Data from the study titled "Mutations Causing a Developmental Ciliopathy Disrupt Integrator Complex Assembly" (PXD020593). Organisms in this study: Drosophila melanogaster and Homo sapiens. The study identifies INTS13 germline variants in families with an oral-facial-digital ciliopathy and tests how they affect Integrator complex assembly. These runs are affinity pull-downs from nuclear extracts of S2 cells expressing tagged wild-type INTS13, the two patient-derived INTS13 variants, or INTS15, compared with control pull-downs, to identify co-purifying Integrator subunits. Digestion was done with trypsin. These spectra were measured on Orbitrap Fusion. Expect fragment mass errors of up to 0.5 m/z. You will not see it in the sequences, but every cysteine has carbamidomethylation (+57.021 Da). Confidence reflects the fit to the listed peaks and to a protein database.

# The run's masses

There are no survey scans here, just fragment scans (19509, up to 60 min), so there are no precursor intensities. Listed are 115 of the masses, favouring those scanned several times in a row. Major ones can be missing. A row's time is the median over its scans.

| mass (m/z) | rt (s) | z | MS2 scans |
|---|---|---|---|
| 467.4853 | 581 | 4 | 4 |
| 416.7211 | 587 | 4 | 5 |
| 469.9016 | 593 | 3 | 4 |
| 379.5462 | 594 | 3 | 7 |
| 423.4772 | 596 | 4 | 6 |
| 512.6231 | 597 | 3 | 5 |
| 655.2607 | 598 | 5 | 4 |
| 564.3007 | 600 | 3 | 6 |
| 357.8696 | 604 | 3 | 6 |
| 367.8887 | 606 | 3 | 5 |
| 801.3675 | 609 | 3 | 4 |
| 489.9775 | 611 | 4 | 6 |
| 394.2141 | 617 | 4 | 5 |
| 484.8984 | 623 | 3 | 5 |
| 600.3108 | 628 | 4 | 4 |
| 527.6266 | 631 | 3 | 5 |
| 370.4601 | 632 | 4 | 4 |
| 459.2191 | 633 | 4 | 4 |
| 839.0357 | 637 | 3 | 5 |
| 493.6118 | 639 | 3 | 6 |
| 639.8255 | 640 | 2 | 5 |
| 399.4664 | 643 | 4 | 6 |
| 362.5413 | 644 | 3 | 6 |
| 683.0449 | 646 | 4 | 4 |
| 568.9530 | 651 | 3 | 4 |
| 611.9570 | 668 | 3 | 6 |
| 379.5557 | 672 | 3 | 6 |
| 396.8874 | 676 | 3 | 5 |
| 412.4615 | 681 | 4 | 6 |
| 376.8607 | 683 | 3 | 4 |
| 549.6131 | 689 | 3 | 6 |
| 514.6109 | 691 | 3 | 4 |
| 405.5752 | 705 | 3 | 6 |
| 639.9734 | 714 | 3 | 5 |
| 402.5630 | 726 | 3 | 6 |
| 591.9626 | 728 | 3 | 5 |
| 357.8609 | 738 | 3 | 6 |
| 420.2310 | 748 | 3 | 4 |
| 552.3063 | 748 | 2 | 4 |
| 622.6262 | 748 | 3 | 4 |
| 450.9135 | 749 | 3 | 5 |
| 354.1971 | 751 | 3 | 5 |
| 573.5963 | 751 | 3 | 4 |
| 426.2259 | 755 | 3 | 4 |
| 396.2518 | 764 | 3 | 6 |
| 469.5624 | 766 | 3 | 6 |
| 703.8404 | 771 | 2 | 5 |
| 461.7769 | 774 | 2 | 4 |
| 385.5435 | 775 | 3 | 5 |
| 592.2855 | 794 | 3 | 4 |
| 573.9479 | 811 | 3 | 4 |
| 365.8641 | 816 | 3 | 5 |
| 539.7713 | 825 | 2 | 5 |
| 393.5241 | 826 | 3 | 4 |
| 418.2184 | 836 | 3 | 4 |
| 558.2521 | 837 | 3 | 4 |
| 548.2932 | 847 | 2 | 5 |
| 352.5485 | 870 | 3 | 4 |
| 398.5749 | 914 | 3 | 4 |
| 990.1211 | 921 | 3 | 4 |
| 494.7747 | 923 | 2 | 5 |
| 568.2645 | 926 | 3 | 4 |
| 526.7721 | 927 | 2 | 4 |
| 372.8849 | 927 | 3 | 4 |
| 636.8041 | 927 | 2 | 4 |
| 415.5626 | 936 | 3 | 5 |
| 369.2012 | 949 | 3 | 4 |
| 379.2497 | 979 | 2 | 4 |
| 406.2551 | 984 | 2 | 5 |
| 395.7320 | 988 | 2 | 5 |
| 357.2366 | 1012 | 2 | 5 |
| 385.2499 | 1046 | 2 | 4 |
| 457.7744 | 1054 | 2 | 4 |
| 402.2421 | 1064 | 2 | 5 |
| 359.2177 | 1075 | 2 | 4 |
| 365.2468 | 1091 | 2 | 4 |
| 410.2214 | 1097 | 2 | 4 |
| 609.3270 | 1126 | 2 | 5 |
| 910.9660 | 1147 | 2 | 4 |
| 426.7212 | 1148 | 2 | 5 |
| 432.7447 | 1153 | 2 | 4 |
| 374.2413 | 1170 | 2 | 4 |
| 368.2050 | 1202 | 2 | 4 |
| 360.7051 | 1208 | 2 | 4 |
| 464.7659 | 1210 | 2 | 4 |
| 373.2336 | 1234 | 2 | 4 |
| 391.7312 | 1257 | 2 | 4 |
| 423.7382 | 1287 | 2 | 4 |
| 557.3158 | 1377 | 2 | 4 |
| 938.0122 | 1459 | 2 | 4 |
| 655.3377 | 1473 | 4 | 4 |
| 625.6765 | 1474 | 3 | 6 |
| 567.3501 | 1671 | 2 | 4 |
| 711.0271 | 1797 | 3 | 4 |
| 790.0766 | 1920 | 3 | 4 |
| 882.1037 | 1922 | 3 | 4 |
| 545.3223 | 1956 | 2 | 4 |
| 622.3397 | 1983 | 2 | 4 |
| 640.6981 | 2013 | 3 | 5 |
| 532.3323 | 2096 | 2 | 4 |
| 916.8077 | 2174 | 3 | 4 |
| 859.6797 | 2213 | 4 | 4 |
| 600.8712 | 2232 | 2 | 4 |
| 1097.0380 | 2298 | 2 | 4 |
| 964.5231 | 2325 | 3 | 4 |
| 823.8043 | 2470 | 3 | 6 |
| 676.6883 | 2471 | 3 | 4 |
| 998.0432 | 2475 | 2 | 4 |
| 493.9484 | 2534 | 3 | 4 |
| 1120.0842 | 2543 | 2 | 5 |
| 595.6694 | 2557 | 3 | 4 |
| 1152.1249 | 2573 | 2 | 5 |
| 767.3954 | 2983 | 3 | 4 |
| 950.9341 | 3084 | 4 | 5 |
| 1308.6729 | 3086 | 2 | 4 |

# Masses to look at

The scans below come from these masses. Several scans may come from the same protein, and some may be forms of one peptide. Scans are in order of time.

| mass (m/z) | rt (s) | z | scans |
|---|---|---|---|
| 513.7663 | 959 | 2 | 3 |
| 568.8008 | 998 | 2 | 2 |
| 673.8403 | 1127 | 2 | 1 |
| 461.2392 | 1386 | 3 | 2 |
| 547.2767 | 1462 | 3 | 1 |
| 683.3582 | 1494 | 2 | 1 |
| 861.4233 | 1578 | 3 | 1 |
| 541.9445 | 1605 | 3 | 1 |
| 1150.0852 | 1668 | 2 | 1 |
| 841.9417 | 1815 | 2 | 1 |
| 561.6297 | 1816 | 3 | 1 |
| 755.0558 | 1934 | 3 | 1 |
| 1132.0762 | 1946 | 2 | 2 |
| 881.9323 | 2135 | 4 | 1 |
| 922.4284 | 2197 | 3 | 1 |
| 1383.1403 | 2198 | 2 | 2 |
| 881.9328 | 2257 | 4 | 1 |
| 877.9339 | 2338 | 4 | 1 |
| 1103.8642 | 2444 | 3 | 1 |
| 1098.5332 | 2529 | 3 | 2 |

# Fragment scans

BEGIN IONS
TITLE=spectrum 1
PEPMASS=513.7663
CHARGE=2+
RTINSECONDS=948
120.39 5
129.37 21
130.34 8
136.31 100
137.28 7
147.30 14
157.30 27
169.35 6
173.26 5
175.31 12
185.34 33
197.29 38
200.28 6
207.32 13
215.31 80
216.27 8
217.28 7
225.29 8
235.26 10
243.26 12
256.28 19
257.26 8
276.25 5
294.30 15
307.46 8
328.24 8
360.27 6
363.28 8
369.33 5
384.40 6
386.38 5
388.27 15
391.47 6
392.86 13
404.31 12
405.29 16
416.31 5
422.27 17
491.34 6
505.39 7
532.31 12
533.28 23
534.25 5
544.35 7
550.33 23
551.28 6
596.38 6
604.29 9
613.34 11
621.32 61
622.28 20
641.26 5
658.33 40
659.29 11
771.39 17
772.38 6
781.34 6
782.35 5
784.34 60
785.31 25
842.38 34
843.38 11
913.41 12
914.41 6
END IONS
Sequence: EIYAQQFK - 99%
From: Integrator complex subunit 1 (IntS1, Q9W1C5, Drosophila melanogaster)
Fragment matches:
147.30: y1
294.30: y2
422.27: y3
550.33: y4
621.32: y5
784.34: y6
392.86: y6(2+)
243.26: b2
276.25: y2-H2O
404.31: y3-H2O
405.29: y3-NH3
533.28: y4-NH3
604.29: y5-NH3
225.29: b2-H2O
388.27: b3-H2O
215.31: a2
136.31: Y immonium
534.25: y4-NH3 M+1
551.28: y4 M+1
622.28: y5 M+1
785.31: y6 M+1

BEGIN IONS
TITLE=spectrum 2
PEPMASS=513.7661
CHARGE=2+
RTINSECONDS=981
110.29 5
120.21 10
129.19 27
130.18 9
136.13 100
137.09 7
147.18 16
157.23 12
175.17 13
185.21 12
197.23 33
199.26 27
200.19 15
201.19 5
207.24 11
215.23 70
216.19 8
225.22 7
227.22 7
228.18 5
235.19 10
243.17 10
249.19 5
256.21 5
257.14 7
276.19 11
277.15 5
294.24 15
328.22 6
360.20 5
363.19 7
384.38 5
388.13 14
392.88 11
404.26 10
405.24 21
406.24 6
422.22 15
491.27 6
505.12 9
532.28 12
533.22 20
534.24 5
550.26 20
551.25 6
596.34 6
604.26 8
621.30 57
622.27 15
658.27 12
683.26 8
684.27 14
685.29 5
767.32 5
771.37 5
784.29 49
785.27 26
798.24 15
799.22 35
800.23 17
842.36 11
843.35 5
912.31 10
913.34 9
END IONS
The same precursor as scan 1. The peaks in common include that scan's b2, y1, y2, y3, y4, y5, y6 and y6(2+).
Sequence: EIYAQQFK - 99%
From: Integrator complex subunit 1 (IntS1, Q9W1C5, Drosophila melanogaster)
Fragment matches:
147.18: y1
294.24: y2
422.22: y3
550.26: y4
621.30: y5
784.29: y6
392.88: y6(2+)
243.17: b2
276.19: y2-H2O
404.26: y3-H2O
405.24: y3-NH3
532.28: y4-H2O
533.22: y4-NH3
604.26: y5-NH3
767.32: y6-NH3
225.22: b2-H2O
388.13: b3-H2O
215.23: a2
120.21: F immonium
136.13: Y immonium
534.24: y4-NH3 M+1
551.25: y4 M+1
622.27: y5 M+1
785.27: y6 M+1

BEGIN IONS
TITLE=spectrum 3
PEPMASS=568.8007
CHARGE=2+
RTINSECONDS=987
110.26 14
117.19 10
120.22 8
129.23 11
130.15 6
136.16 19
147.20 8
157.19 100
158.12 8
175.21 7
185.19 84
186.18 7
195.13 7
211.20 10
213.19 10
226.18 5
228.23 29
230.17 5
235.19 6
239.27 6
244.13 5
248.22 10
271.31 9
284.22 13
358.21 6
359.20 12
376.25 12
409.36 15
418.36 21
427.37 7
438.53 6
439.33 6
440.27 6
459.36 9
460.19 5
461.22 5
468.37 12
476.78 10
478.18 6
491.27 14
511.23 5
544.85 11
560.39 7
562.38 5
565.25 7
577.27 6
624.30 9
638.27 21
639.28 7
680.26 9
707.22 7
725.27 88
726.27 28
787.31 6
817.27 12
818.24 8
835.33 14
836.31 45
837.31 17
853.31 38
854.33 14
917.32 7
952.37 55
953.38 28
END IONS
Sequence: AIVQSFDQTK - 99%
From: Integrator complex subunit 1 (IntS1, Q9W1C5, Drosophila melanogaster)
Fragment matches:
147.20: y1
248.22: y2
376.25: y3
491.27: y4
638.27: y5
725.27: y6
853.31: y7
427.37: y7(2+)
952.37: y8
476.78: y8(2+)
185.19: b2
284.22: b3
129.23: y1-H2O
230.17: y2-H2O
358.21: y3-H2O
359.20: y3-NH3
707.22: y6-H2O
835.33: y7-H2O
836.31: y7-NH3
157.19: a2
120.22: F immonium
639.28: y5 M+1
726.27: y6 M+1
837.31: y7-NH3 M+1
854.33: y7 M+1
953.38: y8 M+1

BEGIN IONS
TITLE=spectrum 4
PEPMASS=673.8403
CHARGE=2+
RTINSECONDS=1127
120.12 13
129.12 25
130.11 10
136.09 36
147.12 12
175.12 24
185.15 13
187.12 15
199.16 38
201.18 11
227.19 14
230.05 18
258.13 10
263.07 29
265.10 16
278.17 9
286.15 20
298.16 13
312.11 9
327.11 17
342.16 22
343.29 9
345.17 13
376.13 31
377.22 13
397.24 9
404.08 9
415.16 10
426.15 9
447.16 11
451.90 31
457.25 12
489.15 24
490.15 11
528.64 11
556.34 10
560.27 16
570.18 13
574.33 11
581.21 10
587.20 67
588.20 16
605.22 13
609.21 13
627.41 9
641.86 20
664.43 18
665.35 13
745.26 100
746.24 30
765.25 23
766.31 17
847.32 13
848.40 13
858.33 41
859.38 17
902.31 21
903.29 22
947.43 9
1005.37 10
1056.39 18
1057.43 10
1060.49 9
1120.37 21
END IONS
Sequence: LLDM(+15.99)LASPNSNR - 99%
From: Integrator complex subunit 1 (IntS1, Q9W1C5, Drosophila melanogaster)
Fragment matches:
175.12: y1
376.13: y3
490.15: y4
587.20: y5
745.26: y7
858.33: y8
1005.37: y9
1120.37: y10
227.19: b2
342.16: b3
489.15: b4
570.18: y5-NH3
199.16: a2
574.33: a5
588.20: y5 M+1
746.24: y7 M+1
859.38: y8 M+1

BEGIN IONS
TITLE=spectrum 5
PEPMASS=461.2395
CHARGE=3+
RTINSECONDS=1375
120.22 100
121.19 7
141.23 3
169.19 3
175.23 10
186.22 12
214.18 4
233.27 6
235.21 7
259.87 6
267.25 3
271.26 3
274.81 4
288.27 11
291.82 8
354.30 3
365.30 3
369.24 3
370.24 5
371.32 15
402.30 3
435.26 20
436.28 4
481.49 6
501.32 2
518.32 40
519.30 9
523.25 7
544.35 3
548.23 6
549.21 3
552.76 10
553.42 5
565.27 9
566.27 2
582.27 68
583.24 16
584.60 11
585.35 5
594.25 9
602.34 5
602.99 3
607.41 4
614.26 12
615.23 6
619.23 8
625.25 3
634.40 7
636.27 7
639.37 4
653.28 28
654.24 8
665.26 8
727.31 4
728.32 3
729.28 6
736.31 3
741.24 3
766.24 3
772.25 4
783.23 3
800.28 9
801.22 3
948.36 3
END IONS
Sequence: NVRPDAFFM(+15.99)LR - 99%
From: Integrator complex subunit 1 (IntS1, Q9W1C5, Drosophila melanogaster)
Fragment matches:
175.23: y1
288.27: y2
435.26: y3
729.28: y5
365.30: y5(2+)
584.60: y9(2+)
634.40: y10(2+)
214.18: b2
370.24: b3
653.28: b6
291.82: b5(2+) or y4(2+)
565.27: y4-NH3 or b5-NH3
582.27: y4 or b5
800.28: b7 or y6
120.22: F immonium
436.28: y3 M+1
654.24: b6 M+1

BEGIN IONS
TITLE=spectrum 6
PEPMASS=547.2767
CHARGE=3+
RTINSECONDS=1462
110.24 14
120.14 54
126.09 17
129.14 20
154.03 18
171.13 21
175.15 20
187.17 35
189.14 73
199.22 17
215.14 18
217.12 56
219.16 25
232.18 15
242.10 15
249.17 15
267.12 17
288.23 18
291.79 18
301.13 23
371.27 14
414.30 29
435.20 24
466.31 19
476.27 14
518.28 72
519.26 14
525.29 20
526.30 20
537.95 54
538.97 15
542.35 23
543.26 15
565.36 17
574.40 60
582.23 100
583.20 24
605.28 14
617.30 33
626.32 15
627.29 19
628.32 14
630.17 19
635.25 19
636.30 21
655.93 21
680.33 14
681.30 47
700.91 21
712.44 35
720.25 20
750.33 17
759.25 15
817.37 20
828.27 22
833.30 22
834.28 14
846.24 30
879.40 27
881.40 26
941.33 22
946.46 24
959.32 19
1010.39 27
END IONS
Sequence: SELYHESLVFM(+15.99)LR - 99%
From: Integrator complex subunit 1 (IntS1, Q9W1C5, Drosophila melanogaster)
Fragment matches:
175.15: y1
288.23: y2
435.20: y3
582.23: y4
291.79: y4(2+)
681.30: y5
881.40: y7
1010.39: y8
574.40: y9(2+)
655.93: y10(2+)
712.44: y11(2+)
518.28: y12(3+)
217.12: b2
630.17: b5
759.25: b6
846.24: b7
959.32: b8
371.27: b6-H2O(2+)
828.27: b7-H2O
941.33: b8-H2O
189.14: a2
120.14: F immonium
583.20: y4 M+1

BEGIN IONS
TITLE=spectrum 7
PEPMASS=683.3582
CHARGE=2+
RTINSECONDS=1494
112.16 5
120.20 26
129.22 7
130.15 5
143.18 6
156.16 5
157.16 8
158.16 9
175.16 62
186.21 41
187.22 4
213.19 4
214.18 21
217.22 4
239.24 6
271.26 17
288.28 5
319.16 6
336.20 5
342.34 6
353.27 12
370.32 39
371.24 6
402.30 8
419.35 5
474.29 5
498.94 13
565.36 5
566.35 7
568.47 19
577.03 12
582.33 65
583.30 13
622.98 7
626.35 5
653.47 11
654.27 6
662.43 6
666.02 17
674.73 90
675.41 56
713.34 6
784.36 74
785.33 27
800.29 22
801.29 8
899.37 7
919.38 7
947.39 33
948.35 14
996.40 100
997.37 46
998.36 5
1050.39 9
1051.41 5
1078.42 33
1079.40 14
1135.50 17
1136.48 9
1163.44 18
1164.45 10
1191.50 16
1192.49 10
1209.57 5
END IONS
Compared with scan 5, this peptide measures about 15.99 Da lighter. Recurring here: scan 5's b2, b3, y1 and y2. Shifted by that mass, divided by the ion's charge: that scan's y3 to 419.35, y5 to 713.34, y9(2+) to 577.03, y10(2+) to 626.35.
Sequence: NVRPDAFFMLR - 99%
From: Integrator complex subunit 1 (IntS1, Q9W1C5, Drosophila melanogaster)
Fragment matches:
175.16: y1
288.28: y2
419.35: y3
566.35: y4
713.34: y5
784.36: y6
899.37: y7
996.40: y8
498.94: y8(2+)
577.03: y9(2+)
626.35: y10(2+)
214.18: b2
370.32: b3
582.33: b5
800.29: b7
947.39: b8
1078.42: b9
1191.50: b10
157.16: y1-H2O
402.30: y3-NH3
1135.50: y9-NH3
353.27: b3-NH3
565.36: b5-NH3
186.21: a2
919.38: a8
674.73: parent-H2O(2+)
120.20: F immonium
371.24: b3 M+1
583.30: b5 M+1
785.33: y6 M+1
801.29: b7 M+1
948.35: b8 M+1
997.37: y8 M+1
1079.40: b9 M+1
1136.48: y9-NH3 M+1
1192.49: b10 M+1

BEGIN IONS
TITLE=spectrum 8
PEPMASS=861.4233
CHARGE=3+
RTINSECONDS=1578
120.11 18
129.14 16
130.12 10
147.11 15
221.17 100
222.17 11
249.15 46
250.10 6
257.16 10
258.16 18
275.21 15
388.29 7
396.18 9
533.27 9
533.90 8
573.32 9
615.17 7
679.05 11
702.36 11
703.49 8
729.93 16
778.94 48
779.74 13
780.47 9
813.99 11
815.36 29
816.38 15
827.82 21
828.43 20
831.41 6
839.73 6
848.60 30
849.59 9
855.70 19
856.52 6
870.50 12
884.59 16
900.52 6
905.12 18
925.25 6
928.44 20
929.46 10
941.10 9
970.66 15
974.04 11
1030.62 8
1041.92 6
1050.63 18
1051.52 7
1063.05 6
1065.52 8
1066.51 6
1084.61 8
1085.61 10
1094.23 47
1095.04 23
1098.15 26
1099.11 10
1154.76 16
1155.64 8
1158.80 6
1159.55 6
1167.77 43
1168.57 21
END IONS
Sequence: TFFSCMLHSDKYHILENALQK - 99%
From: Integrator complex subunit 1 (IntS1, Q9W1C5, Drosophila melanogaster)
Fragment matches:
147.11: y1
275.21: y2
388.29: y3
573.32: y5
702.36: y6
815.36: y7
928.44: y8
1065.52: y9
533.27: y9(2+)
679.05: y11(2+)
848.60: y14(2+)
905.12: y15(2+)
970.66: y16(2+)
1050.63: y17(2+)
1094.23: y18(2+)
729.93: y18(3+)
1167.77: y19(2+)
778.94: y19(3+)
249.15: b2
396.18: b3
884.59: b14(2+)
941.10: b15(2+)
1098.15: b18(2+)
1154.76: b19(2+)
257.16: y2-H2O
258.16: y2-NH3
221.17: a2
827.82: b13(2+) or y20(3+)
855.70: parent-H2O(3+)
120.11: F immonium
816.38: y7 M+1
929.46: y8 M+1
1066.51: y9 M+1

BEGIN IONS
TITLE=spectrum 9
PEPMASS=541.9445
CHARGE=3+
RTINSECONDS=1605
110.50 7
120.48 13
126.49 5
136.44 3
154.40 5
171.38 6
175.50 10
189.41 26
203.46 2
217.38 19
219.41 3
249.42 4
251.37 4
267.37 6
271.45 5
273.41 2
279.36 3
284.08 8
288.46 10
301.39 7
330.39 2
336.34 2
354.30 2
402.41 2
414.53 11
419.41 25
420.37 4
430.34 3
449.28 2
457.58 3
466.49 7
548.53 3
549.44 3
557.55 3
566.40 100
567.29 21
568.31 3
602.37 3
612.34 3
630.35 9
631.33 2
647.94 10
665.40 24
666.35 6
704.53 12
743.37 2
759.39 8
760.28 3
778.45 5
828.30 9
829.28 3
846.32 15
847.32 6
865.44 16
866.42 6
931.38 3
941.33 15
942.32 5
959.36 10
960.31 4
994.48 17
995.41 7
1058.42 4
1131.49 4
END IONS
Against scan 6, this peptide measures about 16.00 Da lighter. Shared peaks include that scan's b2, b5, b6, b7, b8 and y2. Shifted by that mass: scan 6's y3 to 419.41, y4 to 566.40, y5 to 665.40, y7 to 865.44, y8 to 994.48.
Sequence: SELYHESLVFMLR - 99%
From: Integrator complex subunit 1 (IntS1, Q9W1C5, Drosophila melanogaster)
Fragment matches:
288.46: y2
419.41: y3
566.40: y4
665.40: y5
778.45: y6
865.44: y7
994.48: y8
647.94: y10(2+)
704.53: y11(2+)
217.38: b2
330.39: b3
630.35: b5
759.39: b6
846.32: b7
959.36: b8
1058.42: b9
549.44: y4-NH3
612.34: b5-H2O
420.37: y3 M+1
567.29: y4 M+1
631.33: b5 M+1
666.35: y5 M+1
760.28: b6 M+1
847.32: b7 M+1
866.42: y7 M+1
960.31: b8 M+1
995.41: y8 M+1

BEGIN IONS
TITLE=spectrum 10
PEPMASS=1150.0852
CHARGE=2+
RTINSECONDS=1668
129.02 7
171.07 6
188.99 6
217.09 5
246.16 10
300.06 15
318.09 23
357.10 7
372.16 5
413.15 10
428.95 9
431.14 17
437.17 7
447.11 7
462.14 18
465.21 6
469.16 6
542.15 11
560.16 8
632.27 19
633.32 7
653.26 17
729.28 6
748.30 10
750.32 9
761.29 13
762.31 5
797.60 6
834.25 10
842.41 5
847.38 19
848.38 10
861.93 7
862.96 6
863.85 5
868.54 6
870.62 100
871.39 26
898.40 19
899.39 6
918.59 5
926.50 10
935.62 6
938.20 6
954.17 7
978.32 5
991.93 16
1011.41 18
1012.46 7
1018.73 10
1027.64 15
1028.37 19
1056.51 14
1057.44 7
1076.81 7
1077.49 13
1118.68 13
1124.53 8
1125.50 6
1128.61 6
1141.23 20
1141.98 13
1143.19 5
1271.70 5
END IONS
Sequence: TSELEPFSHFILHEGLSEVK - 99%
From: Integrator complex subunit 1 (IntS1, Q9W1C5, Drosophila melanogaster)
Fragment matches:
246.16: y2
462.14: y4
632.27: y6
761.29: y7
898.40: y8
1011.41: y9
1124.53: y10
1271.70: y11
748.30: y13(2+)
870.62: y15(2+)
991.93: y17(2+)
188.99: b2
318.09: b3
431.14: b4
560.16: b5
1028.37: b9
1027.64: b18(2+)
129.02: y1-H2O
357.10: y3-H2O
171.07: b2-H2O
300.06: b3-H2O
413.15: b4-H2O
542.15: b5-H2O
1141.23: parent-H2O(2+)
1141.98: parent-NH3(2+)
633.32: y6 M+1
762.31: y7 M+1
899.39: y8 M+1
1012.46: y9 M+1
1125.50: y10 M+1

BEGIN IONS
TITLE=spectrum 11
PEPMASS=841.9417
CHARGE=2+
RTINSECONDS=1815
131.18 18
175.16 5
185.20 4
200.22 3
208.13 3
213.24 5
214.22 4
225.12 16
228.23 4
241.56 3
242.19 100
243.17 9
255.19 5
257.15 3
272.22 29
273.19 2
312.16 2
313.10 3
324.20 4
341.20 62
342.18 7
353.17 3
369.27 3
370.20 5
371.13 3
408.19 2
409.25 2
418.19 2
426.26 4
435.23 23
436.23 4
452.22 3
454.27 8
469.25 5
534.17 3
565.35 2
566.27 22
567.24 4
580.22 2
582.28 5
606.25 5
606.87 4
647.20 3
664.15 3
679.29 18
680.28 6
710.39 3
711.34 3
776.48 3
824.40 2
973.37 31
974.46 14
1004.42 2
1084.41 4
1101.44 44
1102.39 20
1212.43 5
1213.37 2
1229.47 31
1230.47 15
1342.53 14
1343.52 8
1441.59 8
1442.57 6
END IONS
Sequence: LQVLQQMYIMYPR - 99%
From: Integrator complex subunit 1 (IntS1, Q9W1C5, Drosophila melanogaster)
Fragment matches:
175.16: y1
272.22: y2
435.23: y3
566.27: y4
679.29: y5
973.37: y7
1101.44: y8
1229.47: y9
1342.53: y10
1441.59: y11
242.19: b2
341.20: b3
454.27: b4
582.28: b5
710.39: b6
1004.42: b8
255.19: y2-NH3
418.19: y3-NH3
1084.41: y8-NH3
1212.43: y9-NH3
225.12: b2-NH3
324.20: b3-NH3
565.35: b5-NH3
313.10: a3
426.26: a4
567.24: y4 M+1
680.28: y5 M+1
974.46: y7 M+1
1102.39: y8 M+1
1213.37: y9-NH3 M+1
1230.47: y9 M+1
1343.52: y10 M+1
1442.57: y11 M+1

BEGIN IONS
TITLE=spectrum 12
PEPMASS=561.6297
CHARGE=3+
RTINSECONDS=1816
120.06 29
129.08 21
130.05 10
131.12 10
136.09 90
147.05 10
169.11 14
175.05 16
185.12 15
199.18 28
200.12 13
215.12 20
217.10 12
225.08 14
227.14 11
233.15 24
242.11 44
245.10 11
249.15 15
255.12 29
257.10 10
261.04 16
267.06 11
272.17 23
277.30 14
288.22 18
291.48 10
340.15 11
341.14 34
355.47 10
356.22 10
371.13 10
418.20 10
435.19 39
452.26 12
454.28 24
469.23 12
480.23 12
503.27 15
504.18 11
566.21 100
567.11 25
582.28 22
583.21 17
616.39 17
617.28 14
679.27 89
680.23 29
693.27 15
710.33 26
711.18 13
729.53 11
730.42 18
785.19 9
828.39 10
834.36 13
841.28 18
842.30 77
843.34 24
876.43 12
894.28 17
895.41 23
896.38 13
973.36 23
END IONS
Same neutral mass as scan 11, in a different charge state and at about the same time. Recurring here: scan 11's b5, b6, y1, y2, y3, y4, y5 and y7.
Sequence: LQVLQQMYIMYPR - 99%
From: Integrator complex subunit 1 (IntS1, Q9W1C5, Drosophila melanogaster)
Fragment matches:
175.05: y1
272.17: y2
435.19: y3
566.21: y4
679.27: y5
340.15: y5(2+)
842.30: y6
973.36: y7
242.11: b2
341.14: b3
454.28: b4
582.28: b5
710.33: b6
255.12: y2-NH3
225.08: b2-NH3
136.09: Y immonium
567.11: y4 M+1
680.23: y5 M+1
711.18: b6 M+1
843.34: y6 M+1

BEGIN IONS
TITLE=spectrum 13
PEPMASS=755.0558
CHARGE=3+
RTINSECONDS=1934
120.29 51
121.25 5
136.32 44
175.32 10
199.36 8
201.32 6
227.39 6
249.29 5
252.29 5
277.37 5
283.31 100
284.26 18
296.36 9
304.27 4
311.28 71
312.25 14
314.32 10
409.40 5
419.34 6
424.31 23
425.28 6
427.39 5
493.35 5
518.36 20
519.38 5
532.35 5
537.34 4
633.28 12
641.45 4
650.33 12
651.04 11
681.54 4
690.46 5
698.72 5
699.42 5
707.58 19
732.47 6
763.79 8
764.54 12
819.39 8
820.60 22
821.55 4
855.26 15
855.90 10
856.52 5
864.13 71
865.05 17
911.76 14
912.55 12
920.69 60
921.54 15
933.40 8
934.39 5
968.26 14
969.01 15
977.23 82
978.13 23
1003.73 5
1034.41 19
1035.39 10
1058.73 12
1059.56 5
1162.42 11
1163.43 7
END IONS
Sequence: FYLLSLINHQTNWDTIER - 99%
From: Integrator complex subunit 1 (IntS1, Q9W1C5, Drosophila melanogaster)
Fragment matches:
175.32: y1
304.27: y2
518.36: y4
633.28: y5
819.39: y6
933.40: y7
1034.41: y8
1162.42: y9
650.33: y10(2+)
707.58: y11(2+)
763.79: y12(2+)
820.60: y13(2+)
864.13: y14(2+)
920.69: y15(2+)
977.23: y16(2+)
1058.73: y17(2+)
311.28: b2
424.31: b3
537.34: b4
641.45: y10-H2O(2+)
911.76: y15-H2O(2+)
968.26: y16-H2O(2+)
283.31: a2
120.29: F immonium
136.32: Y immonium
425.28: b3 M+1
934.39: y7 M+1
1035.39: y8 M+1
1163.43: y9 M+1

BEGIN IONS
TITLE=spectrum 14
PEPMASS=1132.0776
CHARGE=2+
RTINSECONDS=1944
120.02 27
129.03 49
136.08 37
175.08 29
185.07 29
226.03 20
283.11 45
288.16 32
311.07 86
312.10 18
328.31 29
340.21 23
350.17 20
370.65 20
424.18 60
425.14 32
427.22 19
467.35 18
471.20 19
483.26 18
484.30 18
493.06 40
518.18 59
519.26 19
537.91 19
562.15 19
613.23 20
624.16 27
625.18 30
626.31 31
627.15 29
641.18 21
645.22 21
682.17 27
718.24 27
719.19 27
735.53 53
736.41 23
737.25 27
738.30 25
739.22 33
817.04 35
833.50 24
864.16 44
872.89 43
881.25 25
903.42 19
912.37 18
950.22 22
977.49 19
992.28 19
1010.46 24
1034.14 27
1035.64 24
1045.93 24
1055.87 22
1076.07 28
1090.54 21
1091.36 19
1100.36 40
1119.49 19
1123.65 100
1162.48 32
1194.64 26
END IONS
Same neutral mass as scan 13, in a different charge state and at about the same time. Shared peaks include that scan's b2, b3, y1, y4, y9 and y14(2+).
Sequence: FYLLSLINHQTNWDTIER - 99%
From: Integrator complex subunit 1 (IntS1, Q9W1C5, Drosophila melanogaster)
Fragment matches:
175.08: y1
518.18: y4
1162.48: y9
864.16: y14(2+)
311.07: b2
424.18: b3
624.16: b5
737.25: b6
283.11: a2
136.08: Y immonium

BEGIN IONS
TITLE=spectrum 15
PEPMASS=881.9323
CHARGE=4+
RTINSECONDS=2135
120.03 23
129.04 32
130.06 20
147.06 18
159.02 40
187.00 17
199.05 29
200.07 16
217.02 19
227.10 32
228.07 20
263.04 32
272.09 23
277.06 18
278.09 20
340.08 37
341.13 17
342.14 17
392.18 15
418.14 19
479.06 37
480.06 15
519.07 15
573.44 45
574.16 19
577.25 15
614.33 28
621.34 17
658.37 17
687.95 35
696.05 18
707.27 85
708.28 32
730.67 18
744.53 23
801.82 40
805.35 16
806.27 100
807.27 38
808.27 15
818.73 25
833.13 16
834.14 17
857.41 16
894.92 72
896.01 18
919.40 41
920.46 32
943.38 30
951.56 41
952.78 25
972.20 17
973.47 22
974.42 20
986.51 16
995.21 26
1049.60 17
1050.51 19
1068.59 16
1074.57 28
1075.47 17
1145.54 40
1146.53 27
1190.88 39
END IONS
Sequence: SKSDQLFHNGLFIDWLSEM(+15.99)DPEIVSTQLMK - 99%
From: Integrator complex subunit 1 (IntS1, Q9W1C5, Drosophila melanogaster)
Fragment matches:
147.06: y1
278.09: y2
519.07: y4
707.27: y6
919.40: y8
1145.54: y10
573.44: y10(2+)
418.14: b4
943.38: b8
614.33: b11(2+)
687.95: b12(2+)
744.53: b13(2+)
801.82: b14(2+)
894.92: b15(2+)
951.56: b16(2+)
995.21: b17(2+)
1190.88: b20(2+)
129.04: y1-H2O
199.05: b2-NH3
1050.51: b18-H2O(2+)
806.27: b7 or y7
120.03: F immonium
159.02: W immonium
708.28: y6 M+1
1146.53: y10 M+1

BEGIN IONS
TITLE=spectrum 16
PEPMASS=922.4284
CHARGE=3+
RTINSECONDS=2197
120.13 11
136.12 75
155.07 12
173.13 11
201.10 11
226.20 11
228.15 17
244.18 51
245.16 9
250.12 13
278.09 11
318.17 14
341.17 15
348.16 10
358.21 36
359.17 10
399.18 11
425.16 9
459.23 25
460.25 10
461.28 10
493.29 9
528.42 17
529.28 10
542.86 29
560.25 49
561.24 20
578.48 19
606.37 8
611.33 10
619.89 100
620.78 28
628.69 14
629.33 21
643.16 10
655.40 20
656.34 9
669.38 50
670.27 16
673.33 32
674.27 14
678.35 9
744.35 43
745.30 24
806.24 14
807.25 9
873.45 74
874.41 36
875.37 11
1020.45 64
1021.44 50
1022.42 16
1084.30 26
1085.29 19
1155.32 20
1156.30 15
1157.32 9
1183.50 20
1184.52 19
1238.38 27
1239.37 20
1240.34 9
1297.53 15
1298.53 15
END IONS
Sequence: NFHEDYDYATVLNYFEALTTNPK - 99%
From: Integrator complex subunit 1 (IntS1, Q9W1C5, Drosophila melanogaster)
Fragment matches:
244.18: y2
358.21: y3
459.23: y4
560.25: y5
673.33: y6
744.35: y7
873.45: y8
1020.45: y9
1183.50: y10
1297.53: y11
399.18: b3
643.16: b5
806.24: b6
461.28: b7(2+)
1084.30: b8
542.86: b8(2+)
1155.32: b9
628.69: b10(2+)
678.35: b11(2+)
226.20: y2-H2O
341.17: y3-NH3
1238.38: b10-H2O
669.38: b11-H2O(2+)
120.13: F immonium
136.12: Y immonium
359.17: y3 M+1
460.25: y4 M+1
561.24: y5 M+1
674.27: y6 M+1
745.30: y7 M+1
874.41: y8 M+1
1021.44: y9 M+1
1085.29: b8 M+1
1156.30: b9 M+1
1298.53: y11 M+1

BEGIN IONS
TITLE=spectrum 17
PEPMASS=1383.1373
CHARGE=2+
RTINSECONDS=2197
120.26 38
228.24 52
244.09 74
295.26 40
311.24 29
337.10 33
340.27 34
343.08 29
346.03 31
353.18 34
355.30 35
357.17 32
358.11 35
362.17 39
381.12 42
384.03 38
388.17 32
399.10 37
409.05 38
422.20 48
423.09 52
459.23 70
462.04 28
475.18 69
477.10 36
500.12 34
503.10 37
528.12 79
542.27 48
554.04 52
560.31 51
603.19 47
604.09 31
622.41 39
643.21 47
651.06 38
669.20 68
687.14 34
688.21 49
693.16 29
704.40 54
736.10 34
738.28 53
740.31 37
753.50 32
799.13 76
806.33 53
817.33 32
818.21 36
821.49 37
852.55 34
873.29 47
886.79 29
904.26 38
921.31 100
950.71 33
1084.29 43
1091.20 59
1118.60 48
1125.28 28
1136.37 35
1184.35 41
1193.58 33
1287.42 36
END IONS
Same neutral mass as scan 16, at another charge and at about the same time. Shared peaks include scan 16's b3, b5, b6, b8, y2, y3, y4 and y5.
Sequence: NFHEDYDYATVLNYFEALTTNPK - 99%
From: Integrator complex subunit 1 (IntS1, Q9W1C5, Drosophila melanogaster)
Fragment matches:
244.09: y2
358.11: y3
459.23: y4
560.31: y5
399.10: b3
528.12: b4
643.21: b5
806.33: b6
921.31: b7
1084.29: b8
381.12: b3-H2O
904.26: b7-NH3
873.29: y8 or b14(2+)

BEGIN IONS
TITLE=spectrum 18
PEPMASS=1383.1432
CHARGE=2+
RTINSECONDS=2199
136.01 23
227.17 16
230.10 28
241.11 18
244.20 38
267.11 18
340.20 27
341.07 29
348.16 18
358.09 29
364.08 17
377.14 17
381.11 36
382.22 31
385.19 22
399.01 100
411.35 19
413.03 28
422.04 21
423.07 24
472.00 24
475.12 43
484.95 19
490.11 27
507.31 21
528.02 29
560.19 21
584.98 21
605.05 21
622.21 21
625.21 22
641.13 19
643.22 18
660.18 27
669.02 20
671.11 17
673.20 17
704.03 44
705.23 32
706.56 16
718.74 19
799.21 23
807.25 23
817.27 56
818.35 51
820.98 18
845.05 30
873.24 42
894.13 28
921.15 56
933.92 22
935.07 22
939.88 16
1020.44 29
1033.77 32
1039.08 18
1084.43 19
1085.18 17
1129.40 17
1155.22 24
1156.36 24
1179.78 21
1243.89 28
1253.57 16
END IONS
The same neutral mass as scan 16, in a different charge state and at about the same time. Shared peaks include that scan's b8, b9, y2, y3, y5, y6, y8 and y9.
Sequence: NFHEDYDYATVLNYFEALTTNPK - 99%
From: Integrator complex subunit 1 (IntS1, Q9W1C5, Drosophila melanogaster)
Fragment matches:
244.20: y2
358.09: y3
560.19: y5
673.20: y6
873.24: y8
1020.44: y9
399.01: b3
528.02: b4
643.22: b5
921.15: b7
1084.43: b8
1155.22: b9
341.07: y3-NH3
381.11: b3-H2O
625.21: b5-H2O
136.01: Y immonium

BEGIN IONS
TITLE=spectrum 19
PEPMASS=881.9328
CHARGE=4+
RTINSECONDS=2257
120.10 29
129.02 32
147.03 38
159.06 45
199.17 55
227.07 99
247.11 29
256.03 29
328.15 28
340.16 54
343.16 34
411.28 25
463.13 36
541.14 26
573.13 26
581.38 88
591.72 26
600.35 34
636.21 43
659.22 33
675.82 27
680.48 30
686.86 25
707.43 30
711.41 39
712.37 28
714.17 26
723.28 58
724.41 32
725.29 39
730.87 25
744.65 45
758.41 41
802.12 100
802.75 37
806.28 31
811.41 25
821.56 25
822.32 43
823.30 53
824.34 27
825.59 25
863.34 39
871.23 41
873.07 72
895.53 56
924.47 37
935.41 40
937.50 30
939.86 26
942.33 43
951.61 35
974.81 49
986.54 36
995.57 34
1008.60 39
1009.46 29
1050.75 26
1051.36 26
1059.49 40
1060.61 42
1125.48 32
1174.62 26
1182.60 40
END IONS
Same precursor as scan 15, but 2 min later. A modification may sit on another residue here, which would move the fragments between the two sites. Shared peaks include that scan's b14(2+), b16(2+) and y1.
Sequence: SKSDQLFHNGLFIDWLSEMDPEIVSTQLM(+15.99)K - 90%
From: Integrator complex subunit 1 (IntS1, Q9W1C5, Drosophila melanogaster)
Fragment matches:
147.03: y1
636.21: y5
723.28: y6
822.32: y7
935.41: y8
581.38: y10(2+)
659.22: b6
806.28: b7
802.12: b14(2+)
951.61: b16(2+)
1059.49: b18(2+)
1125.48: b19(2+)
1182.60: b20(2+)
129.02: y1-H2O
120.10: F immonium
159.06: W immonium
724.41: y6 M+1

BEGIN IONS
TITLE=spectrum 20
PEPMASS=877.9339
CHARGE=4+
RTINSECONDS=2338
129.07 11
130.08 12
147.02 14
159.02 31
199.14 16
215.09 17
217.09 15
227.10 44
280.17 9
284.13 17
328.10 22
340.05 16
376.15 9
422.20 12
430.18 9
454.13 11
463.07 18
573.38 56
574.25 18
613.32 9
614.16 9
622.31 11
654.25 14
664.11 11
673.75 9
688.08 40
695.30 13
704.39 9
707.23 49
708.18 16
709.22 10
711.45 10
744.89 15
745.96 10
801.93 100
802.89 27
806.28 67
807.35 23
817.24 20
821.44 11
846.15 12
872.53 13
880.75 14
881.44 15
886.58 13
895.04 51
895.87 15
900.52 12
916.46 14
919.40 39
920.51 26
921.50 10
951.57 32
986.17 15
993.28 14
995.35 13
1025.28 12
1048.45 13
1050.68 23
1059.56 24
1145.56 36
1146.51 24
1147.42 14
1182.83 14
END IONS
Relative to scan 15, the neutral mass is about 15.99 Da lighter. The peaks in common include scan 15's b15(2+), b16(2+), b17(2+), y1, y6, y8, y10 and y10(2+).
Sequence: SKSDQLFHNGLFIDWLSEMDPEIVSTQLMK - 90%
From: Integrator complex subunit 1 (IntS1, Q9W1C5, Drosophila melanogaster)
Fragment matches:
147.02: y1
707.23: y6
919.40: y8
1048.45: y9
1145.56: y10
573.38: y10(2+)
688.08: b12(2+)
801.93: b14(2+)
895.04: b15(2+)
951.57: b16(2+)
995.35: b17(2+)
1059.56: b18(2+)
806.28: b7 or y7
159.02: W immonium
708.18: y6 M+1
920.51: y8 M+1
1146.51: y10 M+1

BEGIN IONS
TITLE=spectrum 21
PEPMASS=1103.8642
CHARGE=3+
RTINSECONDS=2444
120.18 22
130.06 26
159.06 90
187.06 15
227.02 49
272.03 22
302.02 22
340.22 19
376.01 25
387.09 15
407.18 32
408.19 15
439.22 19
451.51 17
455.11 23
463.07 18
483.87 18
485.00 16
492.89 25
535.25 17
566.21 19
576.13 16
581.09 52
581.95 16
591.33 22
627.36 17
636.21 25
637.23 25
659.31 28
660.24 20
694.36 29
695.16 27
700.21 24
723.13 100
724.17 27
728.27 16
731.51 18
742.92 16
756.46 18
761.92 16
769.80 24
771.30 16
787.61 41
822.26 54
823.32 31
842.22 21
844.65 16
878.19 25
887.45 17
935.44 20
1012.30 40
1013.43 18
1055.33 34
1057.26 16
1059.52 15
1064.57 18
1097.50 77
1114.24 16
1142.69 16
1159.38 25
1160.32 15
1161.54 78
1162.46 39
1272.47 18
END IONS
Against scan 15, the neutral mass is about 215.13 Da lighter. Moved by the same mass, divided by the ion's charge: that scan's b8 to 728.27 (b6 here), b14(2+) to 694.36 (b12(2+) here), b15(2+) to 787.61 (b13(2+) here), b17(2+) to 887.45 (b15(2+) here).
Sequence: SDQLFHNGLFIDWLSEMDPEIVSTQLM(+15.99)K - 99%
From: Integrator complex subunit 1 (IntS1, Q9W1C5, Drosophila melanogaster)
Fragment matches:
407.18: y3
535.25: y4
636.21: y5
723.13: y6
822.26: y7
935.44: y8
1161.54: y10
581.09: y10(2+)
728.27: b6
842.22: b7
1012.30: b9
1159.38: b10
1272.47: b11
694.36: b12(2+)
787.61: b13(2+)
887.45: b15(2+)
700.21: a6
159.06: W immonium
724.17: y6 M+1
823.32: y7 M+1
1013.43: b9 M+1
1160.32: b10 M+1
1162.46: y10 M+1

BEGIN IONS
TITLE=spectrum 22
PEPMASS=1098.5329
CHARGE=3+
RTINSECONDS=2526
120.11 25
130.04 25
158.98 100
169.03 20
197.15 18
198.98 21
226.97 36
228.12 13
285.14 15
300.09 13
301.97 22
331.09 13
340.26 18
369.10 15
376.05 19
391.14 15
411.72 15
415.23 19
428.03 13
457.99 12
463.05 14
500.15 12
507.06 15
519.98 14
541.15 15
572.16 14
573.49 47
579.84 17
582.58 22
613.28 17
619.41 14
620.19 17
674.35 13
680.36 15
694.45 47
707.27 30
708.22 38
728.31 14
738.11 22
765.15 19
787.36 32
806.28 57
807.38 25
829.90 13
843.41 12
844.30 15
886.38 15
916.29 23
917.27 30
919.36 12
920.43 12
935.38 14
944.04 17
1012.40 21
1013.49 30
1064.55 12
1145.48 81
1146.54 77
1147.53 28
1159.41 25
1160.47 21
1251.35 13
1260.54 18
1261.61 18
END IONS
Against scan 21, this peptide measures about 15.99 Da lighter. Recurring here: that scan's b6, b9, b10, b12(2+) and b13(2+). Moved by the same mass: that scan's y3 to 391.14, y5 to 620.19, y6 to 707.27, y7 to 806.28, y8 to 919.36.
Sequence: SDQLFHNGLFIDWLSEMDPEIVSTQLMK - 99%
From: Integrator complex subunit 1 (IntS1, Q9W1C5, Drosophila melanogaster)
Fragment matches:
391.14: y3
620.19: y5
707.27: y6
806.28: y7
919.36: y8
1145.48: y10
573.49: y10(2+)
1260.54: y11
331.09: b3
728.31: b6
1012.40: b9
1159.41: b10
694.45: b12(2+)
787.36: b13(2+)
844.30: b14(2+)
120.11: F immonium
158.98: W immonium
807.38: y7 M+1
1160.47: b10 M+1
1261.61: y11 M+1

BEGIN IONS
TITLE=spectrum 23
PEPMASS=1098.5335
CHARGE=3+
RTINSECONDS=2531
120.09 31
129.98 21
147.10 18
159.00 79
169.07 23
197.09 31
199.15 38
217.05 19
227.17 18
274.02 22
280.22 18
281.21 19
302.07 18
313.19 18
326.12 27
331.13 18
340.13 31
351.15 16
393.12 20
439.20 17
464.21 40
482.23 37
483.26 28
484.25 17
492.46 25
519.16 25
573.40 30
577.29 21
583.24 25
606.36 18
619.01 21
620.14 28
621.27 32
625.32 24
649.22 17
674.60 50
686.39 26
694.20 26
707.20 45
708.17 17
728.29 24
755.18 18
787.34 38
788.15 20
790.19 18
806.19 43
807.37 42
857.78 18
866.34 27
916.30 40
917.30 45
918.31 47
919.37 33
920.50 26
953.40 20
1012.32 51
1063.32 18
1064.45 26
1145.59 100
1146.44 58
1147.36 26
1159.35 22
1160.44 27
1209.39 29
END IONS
The same precursor as scan 22 and at about the same time. The peaks in common include that scan's b12(2+), b13(2+), y5, y6, y7, y8, y10 and y10(2+).
Sequence: SDQLFHNGLFIDWLSEMDPEIVSTQLMK - 90%
From: Integrator complex subunit 1 (IntS1, Q9W1C5, Drosophila melanogaster)
Fragment matches:
147.10: y1
519.16: y4
620.14: y5
707.20: y6
806.19: y7
919.37: y8
1145.59: y10
573.40: y10(2+)
728.29: b6
1012.32: b9
1159.35: b10
694.20: b12(2+)
787.34: b13(2+)
129.98: y1-NH3
120.09: F immonium
159.00: W immonium
708.17: y6 M+1
1146.44: y10 M+1

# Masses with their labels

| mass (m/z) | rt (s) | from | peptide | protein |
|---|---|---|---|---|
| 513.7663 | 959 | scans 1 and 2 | EIYAQQFK | IntS1 |
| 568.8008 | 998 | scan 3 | AIVQSFDQTK | IntS1 |
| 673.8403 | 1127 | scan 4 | LLDM(+15.99)LASPNSNR | IntS1 |
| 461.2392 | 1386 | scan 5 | NVRPDAFFM(+15.99)LR | IntS1 |
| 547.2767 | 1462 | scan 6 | SELYHESLVFM(+15.99)LR | IntS1 |
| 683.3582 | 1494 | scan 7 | NVRPDAFFMLR | IntS1 |
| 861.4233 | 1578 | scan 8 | TFFSCMLHSDKYHILENALQK | IntS1 |
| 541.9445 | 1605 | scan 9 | SELYHESLVFMLR | IntS1 |
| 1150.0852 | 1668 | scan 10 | TSELEPFSHFILHEGLSEVK | IntS1 |
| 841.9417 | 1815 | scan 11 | LQVLQQMYIMYPR | IntS1 |
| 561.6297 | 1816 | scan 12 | LQVLQQMYIMYPR | IntS1 |
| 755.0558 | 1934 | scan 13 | FYLLSLINHQTNWDTIER | IntS1 |
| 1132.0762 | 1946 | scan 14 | FYLLSLINHQTNWDTIER | IntS1 |
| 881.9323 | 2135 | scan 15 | SKSDQLFHNGLFIDWLSEM(+15.99)DPEIVSTQLMK | IntS1 |
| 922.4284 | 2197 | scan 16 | NFHEDYDYATVLNYFEALTTNPK | IntS1 |
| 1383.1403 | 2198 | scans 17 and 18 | NFHEDYDYATVLNYFEALTTNPK | IntS1 |
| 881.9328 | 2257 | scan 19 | SKSDQLFHNGLFIDWLSEMDPEIVSTQLM(+15.99)K | IntS1 |
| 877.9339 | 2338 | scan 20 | SKSDQLFHNGLFIDWLSEMDPEIVSTQLMK | IntS1 |
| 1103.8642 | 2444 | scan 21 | SDQLFHNGLFIDWLSEMDPEIVSTQLM(+15.99)K | IntS1 |
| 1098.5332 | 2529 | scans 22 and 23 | SDQLFHNGLFIDWLSEMDPEIVSTQLMK | IntS1 |

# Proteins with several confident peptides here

- Scans 1, 2, 3, 4, 5, 6, 7, 8, 9, 10, 11, 12, 13, 14, 15, 16, 17, 18, 19, 20, 21, 22 and 23: 12 peptides of Integrator complex subunit 1 (IntS1, Q9W1C5, Drosophila melanogaster). These scans cover residues 1311-1322, 1351-1371, 1389-1401, 1405-1412, 1426-1435, 1443-1472, 1486-1503, 1511-1533, 1545-1575 and 1621-1633 of its 2053 residues.